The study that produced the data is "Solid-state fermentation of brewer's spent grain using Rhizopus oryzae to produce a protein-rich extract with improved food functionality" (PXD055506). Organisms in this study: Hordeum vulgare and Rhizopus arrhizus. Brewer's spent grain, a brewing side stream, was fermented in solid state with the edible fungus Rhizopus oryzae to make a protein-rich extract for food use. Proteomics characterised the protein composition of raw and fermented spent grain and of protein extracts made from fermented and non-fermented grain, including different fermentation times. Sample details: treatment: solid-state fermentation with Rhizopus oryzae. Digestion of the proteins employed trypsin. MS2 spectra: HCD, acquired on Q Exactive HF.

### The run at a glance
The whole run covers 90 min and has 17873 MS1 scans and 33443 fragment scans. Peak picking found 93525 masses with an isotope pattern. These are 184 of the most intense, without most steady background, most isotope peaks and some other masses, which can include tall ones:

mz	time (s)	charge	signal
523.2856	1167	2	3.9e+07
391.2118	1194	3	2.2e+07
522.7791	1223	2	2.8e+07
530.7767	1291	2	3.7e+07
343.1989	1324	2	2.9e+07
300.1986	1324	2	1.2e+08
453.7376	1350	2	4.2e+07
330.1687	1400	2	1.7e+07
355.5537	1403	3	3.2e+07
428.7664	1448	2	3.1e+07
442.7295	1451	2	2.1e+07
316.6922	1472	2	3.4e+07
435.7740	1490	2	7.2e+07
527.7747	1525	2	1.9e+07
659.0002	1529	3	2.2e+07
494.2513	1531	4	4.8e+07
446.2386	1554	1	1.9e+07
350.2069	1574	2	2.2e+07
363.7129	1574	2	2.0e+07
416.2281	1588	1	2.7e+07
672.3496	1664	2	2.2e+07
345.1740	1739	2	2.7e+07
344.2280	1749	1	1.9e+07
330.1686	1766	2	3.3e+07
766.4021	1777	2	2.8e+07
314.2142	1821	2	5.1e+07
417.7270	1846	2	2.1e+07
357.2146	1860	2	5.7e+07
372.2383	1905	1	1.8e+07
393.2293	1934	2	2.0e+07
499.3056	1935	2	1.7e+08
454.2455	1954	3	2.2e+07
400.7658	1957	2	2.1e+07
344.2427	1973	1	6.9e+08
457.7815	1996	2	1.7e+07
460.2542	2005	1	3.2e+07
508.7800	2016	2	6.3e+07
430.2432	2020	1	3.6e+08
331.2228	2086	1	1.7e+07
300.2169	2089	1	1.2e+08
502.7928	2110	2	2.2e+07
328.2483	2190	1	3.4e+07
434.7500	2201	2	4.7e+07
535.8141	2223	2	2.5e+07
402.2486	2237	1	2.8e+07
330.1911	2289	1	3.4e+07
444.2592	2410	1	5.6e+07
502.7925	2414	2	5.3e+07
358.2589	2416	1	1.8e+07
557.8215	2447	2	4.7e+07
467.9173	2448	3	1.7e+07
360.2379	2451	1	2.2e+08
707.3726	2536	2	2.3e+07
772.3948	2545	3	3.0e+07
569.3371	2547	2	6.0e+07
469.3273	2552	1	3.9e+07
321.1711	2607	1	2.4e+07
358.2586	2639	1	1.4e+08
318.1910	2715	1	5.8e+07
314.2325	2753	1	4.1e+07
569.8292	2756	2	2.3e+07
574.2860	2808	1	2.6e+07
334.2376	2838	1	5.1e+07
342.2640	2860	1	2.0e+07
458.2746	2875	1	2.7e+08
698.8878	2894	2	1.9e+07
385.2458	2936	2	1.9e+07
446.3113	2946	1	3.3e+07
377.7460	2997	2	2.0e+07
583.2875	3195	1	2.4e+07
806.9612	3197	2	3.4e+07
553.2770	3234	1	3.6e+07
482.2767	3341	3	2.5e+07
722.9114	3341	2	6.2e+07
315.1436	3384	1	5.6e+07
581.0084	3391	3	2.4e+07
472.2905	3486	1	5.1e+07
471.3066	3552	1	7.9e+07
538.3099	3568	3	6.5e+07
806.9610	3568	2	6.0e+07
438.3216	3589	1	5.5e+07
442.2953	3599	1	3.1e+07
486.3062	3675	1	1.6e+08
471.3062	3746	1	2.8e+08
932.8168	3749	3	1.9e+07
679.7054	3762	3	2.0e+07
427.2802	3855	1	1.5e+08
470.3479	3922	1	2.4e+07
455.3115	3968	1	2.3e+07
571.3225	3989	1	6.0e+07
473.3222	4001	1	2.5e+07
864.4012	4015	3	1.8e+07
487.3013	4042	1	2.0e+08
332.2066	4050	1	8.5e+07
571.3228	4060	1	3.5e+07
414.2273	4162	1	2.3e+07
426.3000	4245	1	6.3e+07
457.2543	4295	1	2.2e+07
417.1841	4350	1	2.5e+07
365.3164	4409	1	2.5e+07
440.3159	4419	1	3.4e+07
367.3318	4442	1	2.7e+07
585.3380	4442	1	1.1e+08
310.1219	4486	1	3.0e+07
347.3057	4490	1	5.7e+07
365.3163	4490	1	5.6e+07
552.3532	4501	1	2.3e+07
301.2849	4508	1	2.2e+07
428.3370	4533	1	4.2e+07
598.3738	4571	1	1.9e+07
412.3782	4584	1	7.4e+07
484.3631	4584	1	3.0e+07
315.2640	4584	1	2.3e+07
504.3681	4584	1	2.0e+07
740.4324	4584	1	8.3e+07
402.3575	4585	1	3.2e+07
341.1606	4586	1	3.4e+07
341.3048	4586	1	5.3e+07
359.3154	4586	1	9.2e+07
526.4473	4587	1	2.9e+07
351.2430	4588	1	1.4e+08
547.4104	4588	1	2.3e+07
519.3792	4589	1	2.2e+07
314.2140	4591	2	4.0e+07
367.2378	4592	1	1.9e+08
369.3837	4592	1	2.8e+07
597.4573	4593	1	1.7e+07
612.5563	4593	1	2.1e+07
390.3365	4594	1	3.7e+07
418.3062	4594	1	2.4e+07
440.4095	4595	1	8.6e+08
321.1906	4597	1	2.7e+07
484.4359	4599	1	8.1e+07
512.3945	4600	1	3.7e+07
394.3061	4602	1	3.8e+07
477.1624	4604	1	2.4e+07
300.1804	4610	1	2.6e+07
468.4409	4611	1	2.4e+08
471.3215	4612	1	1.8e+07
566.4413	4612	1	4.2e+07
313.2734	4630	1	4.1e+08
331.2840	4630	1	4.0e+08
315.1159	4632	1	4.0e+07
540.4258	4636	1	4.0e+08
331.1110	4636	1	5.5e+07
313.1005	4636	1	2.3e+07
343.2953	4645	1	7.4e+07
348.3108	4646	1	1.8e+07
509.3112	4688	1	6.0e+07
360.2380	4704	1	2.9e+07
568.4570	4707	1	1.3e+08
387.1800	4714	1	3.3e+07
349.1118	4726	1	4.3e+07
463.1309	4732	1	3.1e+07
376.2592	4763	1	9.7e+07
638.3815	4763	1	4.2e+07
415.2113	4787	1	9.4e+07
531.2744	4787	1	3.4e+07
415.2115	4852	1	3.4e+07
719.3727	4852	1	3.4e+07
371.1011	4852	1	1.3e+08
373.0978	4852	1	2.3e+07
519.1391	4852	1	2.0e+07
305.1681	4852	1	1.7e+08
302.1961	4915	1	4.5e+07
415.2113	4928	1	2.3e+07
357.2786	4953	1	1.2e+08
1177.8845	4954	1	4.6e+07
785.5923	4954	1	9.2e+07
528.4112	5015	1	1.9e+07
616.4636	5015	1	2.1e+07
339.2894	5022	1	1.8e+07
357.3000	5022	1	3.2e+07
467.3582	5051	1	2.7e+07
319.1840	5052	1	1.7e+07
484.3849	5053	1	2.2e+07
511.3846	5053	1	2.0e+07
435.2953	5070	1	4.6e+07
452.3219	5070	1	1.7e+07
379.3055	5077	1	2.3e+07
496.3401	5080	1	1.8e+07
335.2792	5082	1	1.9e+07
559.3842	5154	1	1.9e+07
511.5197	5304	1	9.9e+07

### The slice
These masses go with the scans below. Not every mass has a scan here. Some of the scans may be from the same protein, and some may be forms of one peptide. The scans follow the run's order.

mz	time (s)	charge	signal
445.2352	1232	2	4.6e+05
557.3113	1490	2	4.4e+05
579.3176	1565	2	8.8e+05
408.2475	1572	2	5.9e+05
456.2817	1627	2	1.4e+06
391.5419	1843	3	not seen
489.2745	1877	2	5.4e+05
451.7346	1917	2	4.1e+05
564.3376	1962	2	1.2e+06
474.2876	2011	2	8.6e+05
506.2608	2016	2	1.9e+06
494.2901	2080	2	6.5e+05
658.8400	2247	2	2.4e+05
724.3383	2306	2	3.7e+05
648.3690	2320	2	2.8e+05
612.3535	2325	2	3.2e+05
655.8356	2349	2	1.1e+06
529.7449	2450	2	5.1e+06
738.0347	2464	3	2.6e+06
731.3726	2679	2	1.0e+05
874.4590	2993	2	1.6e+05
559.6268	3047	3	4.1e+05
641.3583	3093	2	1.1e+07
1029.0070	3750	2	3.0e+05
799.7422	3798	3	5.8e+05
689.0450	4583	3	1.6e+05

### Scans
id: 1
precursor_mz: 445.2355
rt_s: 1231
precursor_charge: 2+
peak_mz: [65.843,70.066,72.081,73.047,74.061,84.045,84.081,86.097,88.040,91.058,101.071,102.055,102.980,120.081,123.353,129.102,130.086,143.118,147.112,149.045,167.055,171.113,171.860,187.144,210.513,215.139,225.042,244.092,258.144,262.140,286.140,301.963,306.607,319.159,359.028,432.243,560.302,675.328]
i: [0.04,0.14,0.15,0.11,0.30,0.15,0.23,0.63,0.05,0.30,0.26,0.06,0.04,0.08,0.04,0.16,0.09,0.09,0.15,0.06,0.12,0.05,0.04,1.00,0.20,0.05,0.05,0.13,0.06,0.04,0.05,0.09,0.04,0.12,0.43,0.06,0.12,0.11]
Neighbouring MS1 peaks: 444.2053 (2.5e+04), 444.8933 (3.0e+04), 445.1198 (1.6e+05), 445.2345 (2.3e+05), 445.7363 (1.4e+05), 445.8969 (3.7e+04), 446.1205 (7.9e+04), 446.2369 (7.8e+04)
Shortlist:
- TLDGALGDK - 0.99
From: Glutathione S-transferase (LOC123452577, A0A8I7B9Z9, Hordeum vulgare)
Ion assignments: a1 = 74.061, imm(K-NH3) = 84.081, imm(L/I) = 86.097, imm(D) = 88.040, y1-H2O = 129.102, y1-NH3 = 130.086, int LG-CO = 143.118, y1 = 147.112, int LG = 171.113, a2 = 187.144, b2 = 215.139, int DGA = 244.092, y2 = 262.140, int LDG = 286.140, y3 = 319.159, y4 = 432.243, y6 = 560.302, y7 = 675.328

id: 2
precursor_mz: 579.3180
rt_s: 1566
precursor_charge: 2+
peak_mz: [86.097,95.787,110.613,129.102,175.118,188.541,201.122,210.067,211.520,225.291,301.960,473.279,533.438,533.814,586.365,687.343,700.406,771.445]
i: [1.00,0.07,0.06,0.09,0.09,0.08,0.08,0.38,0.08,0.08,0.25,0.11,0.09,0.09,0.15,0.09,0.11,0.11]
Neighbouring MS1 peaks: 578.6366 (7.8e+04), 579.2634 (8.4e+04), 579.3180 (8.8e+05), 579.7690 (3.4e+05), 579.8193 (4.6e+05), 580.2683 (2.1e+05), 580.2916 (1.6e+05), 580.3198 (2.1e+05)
Shortlist:
- EKEANLVAQR - 0.99
From: Adenylate kinase (ADK1, A0A9P6XJT8, Rhizopus oryzae)
Ion assignments: imm(L/I) = 86.097, y1 = 175.118, y4 = 473.279, y5 = 586.365, y6 = 700.406, y7 = 771.445

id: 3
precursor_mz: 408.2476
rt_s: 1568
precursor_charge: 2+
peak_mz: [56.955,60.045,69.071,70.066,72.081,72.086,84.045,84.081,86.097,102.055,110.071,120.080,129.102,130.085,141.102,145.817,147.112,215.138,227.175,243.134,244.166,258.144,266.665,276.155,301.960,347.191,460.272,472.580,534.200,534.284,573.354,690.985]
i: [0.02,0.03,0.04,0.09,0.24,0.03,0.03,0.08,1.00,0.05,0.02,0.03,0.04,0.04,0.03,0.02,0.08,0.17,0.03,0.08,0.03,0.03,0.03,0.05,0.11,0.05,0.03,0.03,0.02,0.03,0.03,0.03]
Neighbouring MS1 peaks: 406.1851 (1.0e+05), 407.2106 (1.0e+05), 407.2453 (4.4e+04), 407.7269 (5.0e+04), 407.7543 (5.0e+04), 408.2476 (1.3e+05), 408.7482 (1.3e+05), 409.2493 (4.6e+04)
Shortlist:
- LEILAEK - 0.95
From: protein-disulfide reductase (LOC123427791, A0A8I7B831, Hordeum vulgare)
Ion assignments: imm(E-H2O) = 84.045, imm(K-NH3) = 84.081, imm(L/I) = 86.097, imm(E) = 102.055, y1-H2O = 129.102, y1-NH3 = 130.085, y1 = 147.112, a2 = 215.138, int IL = 227.175, b2 = 243.134, y2-H2O = 258.144, y2 = 276.155, y3 = 347.191, y4 = 460.272, y5 = 573.354

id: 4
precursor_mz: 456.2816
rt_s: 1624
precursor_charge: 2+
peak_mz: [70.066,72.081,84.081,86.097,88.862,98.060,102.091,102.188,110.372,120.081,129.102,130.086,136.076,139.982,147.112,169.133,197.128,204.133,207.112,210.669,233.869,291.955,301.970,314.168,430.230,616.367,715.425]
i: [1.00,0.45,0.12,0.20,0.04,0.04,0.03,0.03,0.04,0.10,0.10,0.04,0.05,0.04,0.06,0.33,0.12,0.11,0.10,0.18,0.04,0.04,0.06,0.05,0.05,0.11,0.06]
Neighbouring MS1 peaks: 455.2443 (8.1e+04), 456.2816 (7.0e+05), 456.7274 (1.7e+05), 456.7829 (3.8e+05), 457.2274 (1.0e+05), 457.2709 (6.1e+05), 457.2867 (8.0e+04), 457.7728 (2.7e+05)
Shortlist:
- VPVAELVGK - 0.95
From: protein-disulfide reductase (LOC123427791, A0A8I7B831, Hordeum vulgare)
Ion assignments: imm(P) = 70.066, imm(V) = 72.081, imm(K-NH3) = 84.081, imm(L/I) = 86.097, y1-H2O = 129.102, y1-NH3 = 130.086, y1 = 147.112, a2 = 169.133, b2 = 197.128, y2 = 204.133, int AEL = 314.168, y6 = 616.367, y7 = 715.425

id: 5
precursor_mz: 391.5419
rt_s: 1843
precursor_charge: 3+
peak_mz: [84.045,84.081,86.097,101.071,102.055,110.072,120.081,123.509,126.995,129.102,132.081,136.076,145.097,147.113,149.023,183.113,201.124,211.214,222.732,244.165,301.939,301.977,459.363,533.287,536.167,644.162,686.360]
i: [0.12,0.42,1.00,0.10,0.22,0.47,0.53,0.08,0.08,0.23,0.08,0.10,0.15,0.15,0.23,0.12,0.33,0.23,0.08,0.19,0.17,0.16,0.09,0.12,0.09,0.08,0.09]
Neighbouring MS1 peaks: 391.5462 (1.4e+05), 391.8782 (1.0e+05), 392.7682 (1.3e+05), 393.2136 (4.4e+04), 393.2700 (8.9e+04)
Shortlist: no confident match

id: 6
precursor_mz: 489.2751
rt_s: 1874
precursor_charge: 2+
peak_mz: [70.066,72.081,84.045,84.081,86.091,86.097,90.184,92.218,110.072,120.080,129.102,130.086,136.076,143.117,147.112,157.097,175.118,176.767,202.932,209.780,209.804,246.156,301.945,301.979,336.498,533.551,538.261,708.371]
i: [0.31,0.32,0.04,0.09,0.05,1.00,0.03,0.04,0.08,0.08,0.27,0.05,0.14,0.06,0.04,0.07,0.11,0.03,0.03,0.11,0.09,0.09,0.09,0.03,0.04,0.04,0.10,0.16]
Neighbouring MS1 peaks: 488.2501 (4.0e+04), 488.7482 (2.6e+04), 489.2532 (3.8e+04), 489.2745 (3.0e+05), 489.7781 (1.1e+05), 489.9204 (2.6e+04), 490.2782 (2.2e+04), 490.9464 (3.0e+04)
Shortlist:
- GVLGIYEAR - 0.98
From: glutathione transferase (LOC123445746, A0A8I6XBA4, Hordeum vulgare)
Ion assignments: imm(V) = 72.081, imm(E-H2O) = 84.045, imm(L/I) = 86.097, a2 = 129.102, imm(Y) = 136.076, b2 = 157.097, y1 = 175.118, y2 = 246.156, y4 = 538.261, y6 = 708.371

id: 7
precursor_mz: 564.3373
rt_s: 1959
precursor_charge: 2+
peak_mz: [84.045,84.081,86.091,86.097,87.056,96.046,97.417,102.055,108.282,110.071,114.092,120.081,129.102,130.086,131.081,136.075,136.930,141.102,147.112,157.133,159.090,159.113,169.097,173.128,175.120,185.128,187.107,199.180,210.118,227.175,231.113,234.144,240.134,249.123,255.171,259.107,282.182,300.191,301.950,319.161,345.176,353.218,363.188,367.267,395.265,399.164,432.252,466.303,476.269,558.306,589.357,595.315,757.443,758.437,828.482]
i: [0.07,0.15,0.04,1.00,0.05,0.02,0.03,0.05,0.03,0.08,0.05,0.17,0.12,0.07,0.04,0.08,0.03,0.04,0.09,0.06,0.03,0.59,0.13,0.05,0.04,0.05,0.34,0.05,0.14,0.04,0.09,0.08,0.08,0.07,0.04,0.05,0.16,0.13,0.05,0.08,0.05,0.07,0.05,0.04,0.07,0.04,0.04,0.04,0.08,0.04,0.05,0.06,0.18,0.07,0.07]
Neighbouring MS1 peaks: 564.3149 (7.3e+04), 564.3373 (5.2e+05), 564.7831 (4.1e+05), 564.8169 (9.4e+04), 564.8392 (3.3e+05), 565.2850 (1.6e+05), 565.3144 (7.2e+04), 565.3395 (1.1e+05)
Shortlist:
- SVIAPALIESK - 0.99
From: phosphopyruvate hydratase (G6F51_003709, A0A9P6YH71, Rhizopus oryzae)
Ion assignments: imm(E-H2O) = 84.045, imm(K-NH3) = 84.081, imm(L/I) = 86.097, imm(E) = 102.055, y1-H2O = 129.102, y1-NH3 = 130.086, y1 = 147.112, int IA-CO = 157.133, a2 = 159.113, b2-H2O = 169.097, int IA = 185.128, b2 = 187.107, int LI-CO = 199.180, int LI = 227.175, y2 = 234.144, int APA = 240.134, b3-H2O = 282.182, b3 = 300.191, y3-H2O = 345.176, b4-H2O = 353.218, y3 = 363.188, int PALI = 395.265, y4 = 476.269, y5 = 589.357, y7 = 757.443, y8 = 828.482

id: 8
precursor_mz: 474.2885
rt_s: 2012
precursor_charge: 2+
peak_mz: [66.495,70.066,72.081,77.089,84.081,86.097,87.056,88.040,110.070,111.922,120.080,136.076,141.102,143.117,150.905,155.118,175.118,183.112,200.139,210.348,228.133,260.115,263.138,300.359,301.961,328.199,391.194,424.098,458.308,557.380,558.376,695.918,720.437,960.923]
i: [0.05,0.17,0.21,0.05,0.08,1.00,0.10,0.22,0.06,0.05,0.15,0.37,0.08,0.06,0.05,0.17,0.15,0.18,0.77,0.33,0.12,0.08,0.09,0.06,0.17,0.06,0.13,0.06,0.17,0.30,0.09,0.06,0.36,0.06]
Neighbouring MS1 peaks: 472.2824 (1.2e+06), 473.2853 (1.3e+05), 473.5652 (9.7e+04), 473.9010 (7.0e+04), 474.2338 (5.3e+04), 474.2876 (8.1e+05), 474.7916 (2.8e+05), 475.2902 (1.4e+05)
Shortlist:
- NLYVIAVR - 0.95
From: 60S ribosomal protein L23 (G6F51_002616, A0A9P6X6T7, Rhizopus oryzae)
Ion assignments: imm(V) = 72.081, imm(L/I) = 86.097, a1 = 87.056, imm(Y) = 136.076, y1 = 175.118, a2 = 200.139, b2 = 228.133, int YV = 263.138, y3-NH3 = 328.199, b3 = 391.194, y4 = 458.308, y5 = 557.380, y6 = 720.437

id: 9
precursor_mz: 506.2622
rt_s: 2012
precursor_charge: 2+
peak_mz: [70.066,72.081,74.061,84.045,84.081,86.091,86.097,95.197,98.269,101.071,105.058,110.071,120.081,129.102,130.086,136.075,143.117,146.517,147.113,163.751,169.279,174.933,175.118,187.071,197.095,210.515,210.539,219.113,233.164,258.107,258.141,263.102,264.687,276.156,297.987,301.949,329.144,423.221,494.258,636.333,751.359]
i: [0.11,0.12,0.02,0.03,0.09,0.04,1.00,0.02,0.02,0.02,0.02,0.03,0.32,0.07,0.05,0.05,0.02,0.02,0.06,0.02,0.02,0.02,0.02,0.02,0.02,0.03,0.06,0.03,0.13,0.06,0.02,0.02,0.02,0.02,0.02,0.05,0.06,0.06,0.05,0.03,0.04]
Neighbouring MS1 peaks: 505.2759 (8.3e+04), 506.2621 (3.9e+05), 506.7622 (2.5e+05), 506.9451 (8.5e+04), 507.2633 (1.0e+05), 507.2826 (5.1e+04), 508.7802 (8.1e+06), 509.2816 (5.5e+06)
Shortlist:
- IFDAAAFEK - 0.99
From: 60S ribosomal protein L22 (G6F51_002687, A0A9P7CEC9, Rhizopus oryzae)
Ion assignments: imm(E-H2O) = 84.045, imm(K-NH3) = 84.081, imm(L/I) = 86.097, imm(F) = 120.081, y1-H2O = 129.102, y1-NH3 = 130.086, y1 = 147.113, int DA = 187.071, int AF = 219.113, a2 = 233.164, int DAA = 258.107, y2-H2O = 258.141, int FD = 263.102, y2 = 276.156, int DAAA = 329.144, y3 = 423.221, y4 = 494.258, y6 = 636.333, y7 = 751.359

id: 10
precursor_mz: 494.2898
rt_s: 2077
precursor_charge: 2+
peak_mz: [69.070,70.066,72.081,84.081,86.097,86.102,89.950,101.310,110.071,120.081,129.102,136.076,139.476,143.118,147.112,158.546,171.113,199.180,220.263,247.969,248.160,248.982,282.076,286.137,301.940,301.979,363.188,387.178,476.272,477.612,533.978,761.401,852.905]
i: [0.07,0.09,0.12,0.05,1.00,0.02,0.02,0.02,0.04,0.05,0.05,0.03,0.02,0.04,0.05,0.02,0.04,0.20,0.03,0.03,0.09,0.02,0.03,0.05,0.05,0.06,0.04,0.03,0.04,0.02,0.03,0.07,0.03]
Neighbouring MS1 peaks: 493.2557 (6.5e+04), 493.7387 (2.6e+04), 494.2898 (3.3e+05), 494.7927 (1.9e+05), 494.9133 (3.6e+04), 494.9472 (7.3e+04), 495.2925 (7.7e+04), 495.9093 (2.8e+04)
Shortlist:
- IIGIDIDTK - 0.99
From: S-(hydroxymethyl)glutathione dehydrogenase (A0A8I6YNZ7, Hordeum vulgare)
Ion assignments: imm(K-NH3) = 84.081, imm(L/I) = 86.097, y1-H2O = 129.102, int IG-CO = 143.118, y1 = 147.112, int IG = 171.113, a2 = 199.180, y2 = 248.160, int GID = 286.137, y3 = 363.188, y4 = 476.272, y7 = 761.401

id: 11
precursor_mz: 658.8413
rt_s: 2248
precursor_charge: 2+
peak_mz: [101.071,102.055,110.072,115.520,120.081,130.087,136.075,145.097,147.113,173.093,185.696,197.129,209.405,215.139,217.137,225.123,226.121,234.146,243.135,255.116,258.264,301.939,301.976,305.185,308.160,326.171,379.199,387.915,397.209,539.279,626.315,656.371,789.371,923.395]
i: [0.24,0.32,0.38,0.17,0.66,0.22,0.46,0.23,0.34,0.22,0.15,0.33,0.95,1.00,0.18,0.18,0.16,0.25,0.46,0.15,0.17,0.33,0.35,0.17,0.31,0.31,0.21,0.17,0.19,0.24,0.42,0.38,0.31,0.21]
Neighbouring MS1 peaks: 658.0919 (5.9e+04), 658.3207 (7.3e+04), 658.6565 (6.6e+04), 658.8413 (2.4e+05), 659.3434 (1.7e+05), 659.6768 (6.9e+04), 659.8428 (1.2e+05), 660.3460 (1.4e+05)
Shortlist:
- ELTALYSSFASK - 0.99
From: phosphopyruvate hydratase (G6F51_003709, A0A9P6YH71, Rhizopus oryzae)
Ion assignments: a1 = 102.055, imm(F) = 120.081, y1-NH3 = 130.087, imm(Y) = 136.075, int TA-CO = 145.097, y1 = 147.113, int TA = 173.093, a2 = 215.139, b2-H2O = 225.123, y2 = 234.146, b2 = 243.135, y3 = 305.185, b3-H2O = 326.171, b4-H2O = 397.209, y5 = 539.279, y6 = 626.315, y7 = 789.371

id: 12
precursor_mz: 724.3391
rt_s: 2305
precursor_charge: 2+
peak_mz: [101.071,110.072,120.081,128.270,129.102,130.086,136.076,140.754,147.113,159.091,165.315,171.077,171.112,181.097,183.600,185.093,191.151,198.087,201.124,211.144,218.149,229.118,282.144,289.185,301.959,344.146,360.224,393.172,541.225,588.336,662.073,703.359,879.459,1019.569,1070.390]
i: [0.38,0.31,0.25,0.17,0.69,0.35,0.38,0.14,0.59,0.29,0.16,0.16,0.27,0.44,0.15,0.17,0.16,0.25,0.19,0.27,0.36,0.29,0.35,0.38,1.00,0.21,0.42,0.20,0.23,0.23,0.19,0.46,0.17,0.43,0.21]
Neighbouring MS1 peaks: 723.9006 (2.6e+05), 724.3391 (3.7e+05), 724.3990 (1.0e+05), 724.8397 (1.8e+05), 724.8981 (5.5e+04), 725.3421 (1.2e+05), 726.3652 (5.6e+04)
Shortlist:
- QSLDDWDLDAAAK - 0.99
From: beta-glucosidase (G6F51_009058, A0A9P6Y605, Rhizopus oryzae)
Ion assignments: a1 = 101.071, y1-H2O = 129.102, y1-NH3 = 130.086, y1 = 147.113, imm(W) = 159.091, b2-H2O = 198.087, y2-NH3 = 201.124, y2 = 218.149, y3 = 289.185, int LDD = 344.146, y4 = 360.224, b5-H2O = 541.225, y6 = 588.336, y7 = 703.359

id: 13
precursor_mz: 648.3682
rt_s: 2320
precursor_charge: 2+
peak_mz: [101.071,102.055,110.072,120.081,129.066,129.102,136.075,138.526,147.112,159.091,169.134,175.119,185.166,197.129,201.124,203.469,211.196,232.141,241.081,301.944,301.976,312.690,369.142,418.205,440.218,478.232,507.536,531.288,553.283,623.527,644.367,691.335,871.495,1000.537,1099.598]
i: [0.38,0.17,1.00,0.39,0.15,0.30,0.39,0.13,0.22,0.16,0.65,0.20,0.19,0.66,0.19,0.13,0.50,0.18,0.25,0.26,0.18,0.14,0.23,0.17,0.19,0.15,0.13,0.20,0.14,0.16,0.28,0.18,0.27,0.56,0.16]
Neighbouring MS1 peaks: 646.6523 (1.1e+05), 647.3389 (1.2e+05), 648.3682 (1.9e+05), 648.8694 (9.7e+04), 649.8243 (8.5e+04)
Shortlist:
- VPVENIILGEGR - 0.99
From: SH3 domain-containing protein (G6F51_007090, A0A9P6Y9L9, Rhizopus oryzae)
Ion assignments: imm(E) = 102.055, a2 = 169.134, y1 = 175.119, b2 = 197.129, y2 = 232.141, y4 = 418.205, y5 = 531.288, y6 = 644.367, y8 = 871.495, y9 = 1000.537, y10 = 1099.598

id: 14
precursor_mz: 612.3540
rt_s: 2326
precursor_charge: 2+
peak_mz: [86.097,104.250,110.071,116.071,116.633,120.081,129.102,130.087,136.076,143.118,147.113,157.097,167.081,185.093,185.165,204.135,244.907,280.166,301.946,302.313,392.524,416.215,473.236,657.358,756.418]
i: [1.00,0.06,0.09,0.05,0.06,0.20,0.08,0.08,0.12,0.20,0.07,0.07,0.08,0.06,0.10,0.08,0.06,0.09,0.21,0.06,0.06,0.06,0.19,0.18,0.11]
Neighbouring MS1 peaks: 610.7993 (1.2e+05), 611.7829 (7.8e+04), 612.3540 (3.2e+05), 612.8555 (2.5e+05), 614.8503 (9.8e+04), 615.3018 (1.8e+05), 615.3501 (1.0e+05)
Shortlist:
- GIPSLVAIGPDGK - 0.99
From: protein-disulfide reductase (LOC123427791, A0A8I7B831, Hordeum vulgare)
Ion assignments: imm(L/I) = 86.097, y1-H2O = 129.102, y1-NH3 = 130.087, a2 = 143.118, y1 = 147.113, int PS-CO = 157.097, int PS-H2O = 167.081, int PS = 185.093, y2 = 204.135, y4 = 416.215, y5 = 473.236, y7 = 657.358

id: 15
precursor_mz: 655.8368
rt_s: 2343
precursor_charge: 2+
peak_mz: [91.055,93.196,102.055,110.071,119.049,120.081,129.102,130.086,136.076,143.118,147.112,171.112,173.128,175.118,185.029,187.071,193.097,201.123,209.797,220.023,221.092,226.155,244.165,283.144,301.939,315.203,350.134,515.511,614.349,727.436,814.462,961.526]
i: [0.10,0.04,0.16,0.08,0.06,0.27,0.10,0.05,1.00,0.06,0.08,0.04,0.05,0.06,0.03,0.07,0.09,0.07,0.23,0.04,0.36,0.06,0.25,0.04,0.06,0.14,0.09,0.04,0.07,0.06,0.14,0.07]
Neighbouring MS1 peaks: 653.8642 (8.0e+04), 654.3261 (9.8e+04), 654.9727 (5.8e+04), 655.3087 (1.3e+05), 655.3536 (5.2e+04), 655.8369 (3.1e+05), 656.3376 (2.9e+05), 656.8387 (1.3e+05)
Shortlist:
- YGEFSLAEVAPK - 0.99
From: Glutathione S-transferase (LOC123452577, A0A8I7B9Z9, Hordeum vulgare)
Ion assignments: imm(E) = 102.055, imm(F) = 120.081, y1-H2O = 129.102, y1-NH3 = 130.086, imm(Y) = 136.076, int VA-CO = 143.118, y1 = 147.112, int VA = 171.112, int SL-CO = 173.128, int GE = 187.071, a2 = 193.097, int SL = 201.123, b2 = 221.092, y2-H2O = 226.155, y2 = 244.165, y3 = 315.203, b3 = 350.134, y6 = 614.349, y7 = 727.436, y8 = 814.462, y9 = 961.526

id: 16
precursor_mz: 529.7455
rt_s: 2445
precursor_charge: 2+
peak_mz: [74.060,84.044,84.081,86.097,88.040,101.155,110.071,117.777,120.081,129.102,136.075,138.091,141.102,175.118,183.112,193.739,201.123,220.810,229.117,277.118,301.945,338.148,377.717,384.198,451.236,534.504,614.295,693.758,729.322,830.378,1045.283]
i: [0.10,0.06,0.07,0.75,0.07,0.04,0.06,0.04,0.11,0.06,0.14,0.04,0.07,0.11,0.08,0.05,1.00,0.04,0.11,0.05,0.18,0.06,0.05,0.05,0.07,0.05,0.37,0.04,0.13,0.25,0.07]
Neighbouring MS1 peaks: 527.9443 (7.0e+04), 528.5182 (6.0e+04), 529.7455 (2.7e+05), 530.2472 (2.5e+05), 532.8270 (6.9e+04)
Shortlist:
- DLTDYLM[Dioxidation]R - 0.90
From: Actin (G6F64_004678, A0A9P7BU46, Rhizopus oryzae)
Ion assignments: imm(T) = 74.060, imm(L/I) = 86.097, a1 = 88.040, imm(Y) = 136.075, y1 = 175.118, a2 = 201.123, b2 = 229.117, y2 = 338.148, y3 = 451.236, y4 = 614.295, y5 = 729.322, y6 = 830.378

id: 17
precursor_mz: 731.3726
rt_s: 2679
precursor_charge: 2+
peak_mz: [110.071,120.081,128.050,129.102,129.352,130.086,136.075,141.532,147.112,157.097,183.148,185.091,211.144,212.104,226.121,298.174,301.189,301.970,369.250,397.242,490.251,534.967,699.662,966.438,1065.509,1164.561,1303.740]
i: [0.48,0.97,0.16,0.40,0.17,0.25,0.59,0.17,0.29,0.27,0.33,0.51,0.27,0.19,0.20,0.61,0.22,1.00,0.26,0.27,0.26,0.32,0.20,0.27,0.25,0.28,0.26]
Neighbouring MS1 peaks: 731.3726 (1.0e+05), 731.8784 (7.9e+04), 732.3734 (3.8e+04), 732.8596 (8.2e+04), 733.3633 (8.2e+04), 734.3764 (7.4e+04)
Shortlist:
- SPIVVFDDVDIDK - 0.90
From: betaine-aldehyde dehydrogenase (A0A8I6Z4K8, Hordeum vulgare)
Ion assignments: imm(F) = 120.081, y1-H2O = 129.102, y1-NH3 = 130.086, y1 = 147.112, a2 = 157.097, int PI-CO = 183.148, b2 = 185.091, int PI = 211.144, b3 = 298.174, a4 = 369.250, b4 = 397.242, y4 = 490.251, y8 = 966.438, y9 = 1065.509, y10 = 1164.561

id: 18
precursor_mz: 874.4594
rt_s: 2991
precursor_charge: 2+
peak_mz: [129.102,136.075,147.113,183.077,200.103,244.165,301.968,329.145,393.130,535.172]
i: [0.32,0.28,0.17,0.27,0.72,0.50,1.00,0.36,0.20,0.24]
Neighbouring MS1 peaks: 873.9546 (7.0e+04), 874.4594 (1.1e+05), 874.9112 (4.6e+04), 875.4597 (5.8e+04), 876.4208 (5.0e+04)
Shortlist:
- AQEALVEVYTNWVPK as its M+1 isotope - 0.90
From: UDP-glucose 6-dehydrogenase (G6F51_010883, A0A9P6Y0D8, Rhizopus oryzae)
Ion assignments: y1-H2O = 129.102, imm(Y) = 136.075, y1 = 147.113, b2-NH3 = 183.077, b2 = 200.103, y2 = 244.165, b3 = 329.145

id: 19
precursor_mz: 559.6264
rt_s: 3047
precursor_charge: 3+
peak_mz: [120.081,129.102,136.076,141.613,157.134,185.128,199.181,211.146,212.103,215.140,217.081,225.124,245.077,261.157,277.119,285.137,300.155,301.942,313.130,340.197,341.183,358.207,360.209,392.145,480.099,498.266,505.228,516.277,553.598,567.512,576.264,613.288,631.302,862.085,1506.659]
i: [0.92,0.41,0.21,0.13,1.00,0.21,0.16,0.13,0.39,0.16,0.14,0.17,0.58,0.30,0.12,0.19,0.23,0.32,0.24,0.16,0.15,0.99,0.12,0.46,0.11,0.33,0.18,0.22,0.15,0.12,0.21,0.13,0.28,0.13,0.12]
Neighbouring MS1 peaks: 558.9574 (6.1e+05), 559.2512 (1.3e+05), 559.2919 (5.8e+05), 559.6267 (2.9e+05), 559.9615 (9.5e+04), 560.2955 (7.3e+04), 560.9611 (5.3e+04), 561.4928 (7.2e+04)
Shortlist:
- AIDEFLIELDGTPNK as its M+2 isotope - 0.99
From: phosphopyruvate hydratase (G6F51_003709, A0A9P6YH71, Rhizopus oryzae)
Ion assignments: imm(F) = 120.081, y1-H2O = 129.102, a2 = 157.134, b2 = 185.128, int PN = 212.103, int DE-CO = 217.081, int DE = 245.077, y2 = 261.157, int EF = 277.119, b3 = 300.155, y3-H2O = 340.197, y3-NH3 = 341.183, y3 = 358.207, int DEF = 392.145, y5-H2O = 498.266, int IDEF = 505.228, y5 = 516.277, b5 = 576.264, y6-H2O = 613.288, y6 = 631.302

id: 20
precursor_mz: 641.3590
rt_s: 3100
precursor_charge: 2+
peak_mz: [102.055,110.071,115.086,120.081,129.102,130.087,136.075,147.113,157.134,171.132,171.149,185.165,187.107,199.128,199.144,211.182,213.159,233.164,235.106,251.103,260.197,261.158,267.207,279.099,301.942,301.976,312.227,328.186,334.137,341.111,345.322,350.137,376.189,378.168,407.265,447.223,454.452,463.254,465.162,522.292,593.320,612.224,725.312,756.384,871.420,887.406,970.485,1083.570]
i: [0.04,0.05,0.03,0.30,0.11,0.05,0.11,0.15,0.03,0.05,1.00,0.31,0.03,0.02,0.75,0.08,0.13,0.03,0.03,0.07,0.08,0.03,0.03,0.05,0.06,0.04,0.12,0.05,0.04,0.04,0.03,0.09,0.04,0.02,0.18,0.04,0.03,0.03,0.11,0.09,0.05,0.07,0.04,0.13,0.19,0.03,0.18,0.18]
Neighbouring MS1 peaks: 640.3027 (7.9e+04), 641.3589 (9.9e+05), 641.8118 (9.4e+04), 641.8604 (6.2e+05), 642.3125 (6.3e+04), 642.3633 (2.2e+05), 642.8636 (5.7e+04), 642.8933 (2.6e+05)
Shortlist:
- VVLVDYADFLK - 0.99
From: lactoylglutathione lyase (LOC123407128, F2CQP8, Hordeum vulgare)
Ion assignments: imm(F) = 120.081, y1-H2O = 129.102, y1-NH3 = 130.087, imm(Y) = 136.075, y1 = 147.113, a2 = 171.149, int VL-CO = 185.165, b2 = 199.144, int VL = 213.159, int FL-CO = 233.164, int YA = 235.106, int DY-CO = 251.103, y2 = 260.197, int FL = 261.158, int DY = 279.099, b3 = 312.227, int LVD = 328.186, int ADF = 334.137, int DYA = 350.137, int DFL = 376.189, int VDY = 378.168, y3 = 407.265, int ADFL = 447.223, int DYAD = 465.162, y4 = 522.292, y5 = 593.320, y6 = 756.384, y7 = 871.420, y8 = 970.485, y9 = 1083.570

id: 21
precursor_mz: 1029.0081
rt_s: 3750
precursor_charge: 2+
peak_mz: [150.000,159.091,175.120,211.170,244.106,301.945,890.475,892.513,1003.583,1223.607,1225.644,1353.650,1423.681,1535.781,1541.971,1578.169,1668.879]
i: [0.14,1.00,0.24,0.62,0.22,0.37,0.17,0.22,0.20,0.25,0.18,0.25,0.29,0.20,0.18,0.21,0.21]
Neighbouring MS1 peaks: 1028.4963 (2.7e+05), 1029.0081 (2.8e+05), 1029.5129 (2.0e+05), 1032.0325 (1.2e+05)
Shortlist:
- LGWEFAETDDYLTNILR as its M+1 isotope - 0.75
From: Aminopeptidase (G6F51_002726, A0A9P6YJD6, Rhizopus oryzae), if the peptide is right
Ion assignments: imm(W) = 159.091, y1 = 175.120, int GW = 244.106, y7 = 892.513, y10 = 1223.607, y12 = 1423.681

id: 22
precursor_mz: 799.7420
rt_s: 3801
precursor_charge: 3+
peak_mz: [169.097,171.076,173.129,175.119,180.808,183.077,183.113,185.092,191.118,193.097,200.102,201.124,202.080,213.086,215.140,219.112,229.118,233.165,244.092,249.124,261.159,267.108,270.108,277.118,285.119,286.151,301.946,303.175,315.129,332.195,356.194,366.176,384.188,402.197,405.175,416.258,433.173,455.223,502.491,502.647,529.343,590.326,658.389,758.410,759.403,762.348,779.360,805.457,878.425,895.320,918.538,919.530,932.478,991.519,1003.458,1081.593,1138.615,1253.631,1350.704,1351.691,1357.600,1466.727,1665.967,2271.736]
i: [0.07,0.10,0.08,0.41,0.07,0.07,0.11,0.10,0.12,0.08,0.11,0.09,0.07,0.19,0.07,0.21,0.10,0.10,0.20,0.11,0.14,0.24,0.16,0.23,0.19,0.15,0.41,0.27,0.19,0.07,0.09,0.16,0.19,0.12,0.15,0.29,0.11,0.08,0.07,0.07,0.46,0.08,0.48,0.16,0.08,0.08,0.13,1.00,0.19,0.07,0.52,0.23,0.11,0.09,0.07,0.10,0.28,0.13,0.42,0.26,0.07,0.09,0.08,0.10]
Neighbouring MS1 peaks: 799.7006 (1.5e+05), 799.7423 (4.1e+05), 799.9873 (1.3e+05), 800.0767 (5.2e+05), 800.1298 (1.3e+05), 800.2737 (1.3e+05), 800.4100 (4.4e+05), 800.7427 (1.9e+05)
Shortlist:
- GGSTVIAFAQDPDGYLFELIQR - 0.99
From: lactoylglutathione lyase (LOC123407128, F2CQP8, Hordeum vulgare)
Ion assignments: int TV-CO = 173.129, y1 = 175.119, int TV-H2O = 183.113, int DP-CO = 185.092, int AF-CO = 191.118, int AQ = 200.102, int TV = 201.124, b3 = 202.080, int DP = 213.086, int AF = 219.112, int LF-CO = 233.165, int QD = 244.092, int FE-CO = 249.124, int LF = 261.159, int PDG = 270.108, int FE = 277.118, b4-H2O = 285.119, y2-NH3 = 286.151, y2 = 303.175, int AQD = 315.129, int IAF = 332.195, b5-H2O = 384.188, b5 = 402.197, y3 = 416.258, y4 = 529.343, y5 = 658.389, y6 = 805.457, y7 = 918.538, b10 = 932.478, y8 = 1081.593, y9 = 1138.615, y10 = 1253.631, y11 = 1350.704

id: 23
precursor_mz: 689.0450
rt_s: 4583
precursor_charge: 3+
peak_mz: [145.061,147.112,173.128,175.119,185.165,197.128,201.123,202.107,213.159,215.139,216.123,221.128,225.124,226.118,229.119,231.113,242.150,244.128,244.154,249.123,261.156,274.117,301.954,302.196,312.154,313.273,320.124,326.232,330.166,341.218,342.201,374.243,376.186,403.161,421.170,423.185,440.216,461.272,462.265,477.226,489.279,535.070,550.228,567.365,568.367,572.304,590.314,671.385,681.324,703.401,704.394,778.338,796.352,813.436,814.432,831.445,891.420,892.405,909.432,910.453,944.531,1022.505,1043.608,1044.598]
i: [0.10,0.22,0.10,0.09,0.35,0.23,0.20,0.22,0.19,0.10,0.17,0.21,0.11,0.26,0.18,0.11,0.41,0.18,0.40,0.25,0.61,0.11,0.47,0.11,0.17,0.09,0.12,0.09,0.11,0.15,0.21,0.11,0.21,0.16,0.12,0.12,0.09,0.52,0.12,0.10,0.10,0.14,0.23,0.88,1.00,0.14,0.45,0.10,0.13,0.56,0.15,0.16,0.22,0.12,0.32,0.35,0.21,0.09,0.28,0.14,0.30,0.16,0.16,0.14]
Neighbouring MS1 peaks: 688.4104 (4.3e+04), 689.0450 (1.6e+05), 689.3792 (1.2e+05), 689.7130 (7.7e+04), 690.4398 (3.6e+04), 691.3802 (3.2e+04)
Shortlist:
- N[Deamidated]GFTFLDLIVIQIESLNK - 0.98
From: UTP--glucose-1-phosphate uridylyltransferase (Q43772, Hordeum vulgare)
Ion assignments: a2 = 145.061, y1 = 147.112, int SL-CO = 173.128, int IV-CO = 185.165, int SL = 201.123, int IV = 213.159, int FT-CO = 221.128, int LD = 229.119, int FT-H2O = 231.113, int IQ = 242.150, y2-NH3 = 244.128, int FT = 249.123, y2 = 261.156, int IES-H2O = 312.154, b3 = 320.124, int IES = 330.166, int VIQ = 341.218, int LDL = 342.201, y3 = 374.243, int FLD = 376.186, b4-H2O = 403.161, b4 = 421.170, y4 = 461.272, b5-H2O = 550.228, y5-H2O = 572.304, y5 = 590.314, b6 = 681.324, y6 = 703.401, b7-H2O = 778.338, b7 = 796.352, y7-H2O = 813.436, y7-NH3 = 814.432, y7 = 831.445, b8-H2O = 891.420, b8-NH3 = 892.405, b8 = 909.432, y8 = 944.531, b9 = 1022.505, y9 = 1043.608

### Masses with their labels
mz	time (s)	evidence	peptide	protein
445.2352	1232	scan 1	TLDGALGDK	Glutathione S-transferase (A0A8I7B9Z9)
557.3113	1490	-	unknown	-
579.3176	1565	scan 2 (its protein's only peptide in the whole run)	EKEANLVAQR	ADK1 (rests on one peptide)
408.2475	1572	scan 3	LEILAEK	protein-disulfide reductase (A0A8I7B831)
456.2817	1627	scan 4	VPVAELVGK	protein-disulfide reductase (A0A8I7B831)
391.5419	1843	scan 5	unknown	-
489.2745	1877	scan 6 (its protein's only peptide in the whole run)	GVLGIYEAR	glutathione transferase (A0A8I6XBA4) (rests on one peptide)
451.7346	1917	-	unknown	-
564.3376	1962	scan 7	SVIAPALIESK	phosphopyruvate hydratase (A0A9P6YH71)
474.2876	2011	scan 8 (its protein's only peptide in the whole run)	NLYVIAVR	60S ribosomal protein L23 (A0A9P6X6T7) (rests on one peptide)
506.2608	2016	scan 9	IFDAAAFEK	60S ribosomal protein L22 (A0A9P7CEC9)
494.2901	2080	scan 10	IIGIDIDTK	S-(hydroxymethyl)glutathione dehydrogenase (A0A8I6YNZ7)
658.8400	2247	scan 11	ELTALYSSFASK	phosphopyruvate hydratase (A0A9P6YH71)
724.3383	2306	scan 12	QSLDDWDLDAAAK	beta-glucosidase (A0A9P6Y605)
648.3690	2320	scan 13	VPVENIILGEGR	SH3 domain-containing protein (A0A9P6Y9L9)
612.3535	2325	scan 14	GIPSLVAIGPDGK	protein-disulfide reductase (A0A8I7B831)
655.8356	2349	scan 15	YGEFSLAEVAPK	Glutathione S-transferase (A0A8I7B9Z9)
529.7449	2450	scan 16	DLTDYLM[Dioxidation]R	Actin (A0A9P7BU46)
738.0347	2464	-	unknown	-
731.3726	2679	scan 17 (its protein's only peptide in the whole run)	SPIVVFDDVDIDK	betaine-aldehyde dehydrogenase (A0A8I6Z4K8) (rests on one peptide)
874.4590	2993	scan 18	AQEALVEVYTNWVPK as its M+1 isotope	UDP-glucose 6-dehydrogenase (A0A9P6Y0D8)
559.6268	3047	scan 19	AIDEFLIELDGTPNK as its M+2 isotope	phosphopyruvate hydratase (A0A9P6YH71)
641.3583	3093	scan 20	VVLVDYADFLK	lactoylglutathione lyase (F2CQP8)
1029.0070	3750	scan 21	LGWEFAETDDYLTNILR as its M+1 isotope (uncertain)	Aminopeptidase (A0A9P6YJD6), if the peptide is right
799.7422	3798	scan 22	GGSTVIAFAQDPDGYLFELIQR	lactoylglutathione lyase (F2CQP8)
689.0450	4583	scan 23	N[Deamidated]GFTFLDLIVIQIESLNK	UTP--glucose-1-phosphate uridylyltransferase (Q43772)

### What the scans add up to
- Scans 1 and 15: 2 peptides of Glutathione S-transferase (LOC123452577, A0A8I7B9Z9, Hordeum vulgare). These scans cover residues 137-145 and 173-184 of its 222 residues.
- Scans 3, 4 and 14: 3 peptides of protein-disulfide reductase (LOC123427791, A0A8I7B831, Hordeum vulgare). These scans cover residues 321-327, 357-365 and 444-456 of its 577 residues.
- Scans 7, 11 and 19: 3 peptides of phosphopyruvate hydratase (G6F51_003709, A0A9P6YH71, Rhizopus oryzae). These scans cover residues 72-82, 90-104 and 278-289 of its 437 residues.
- Scans 20 and 22: 2 peptides of lactoylglutathione lyase (LOC123407128, F2CQP8, Hordeum vulgare). These scans cover residues 128-149 and 278-288 of its 291 residues.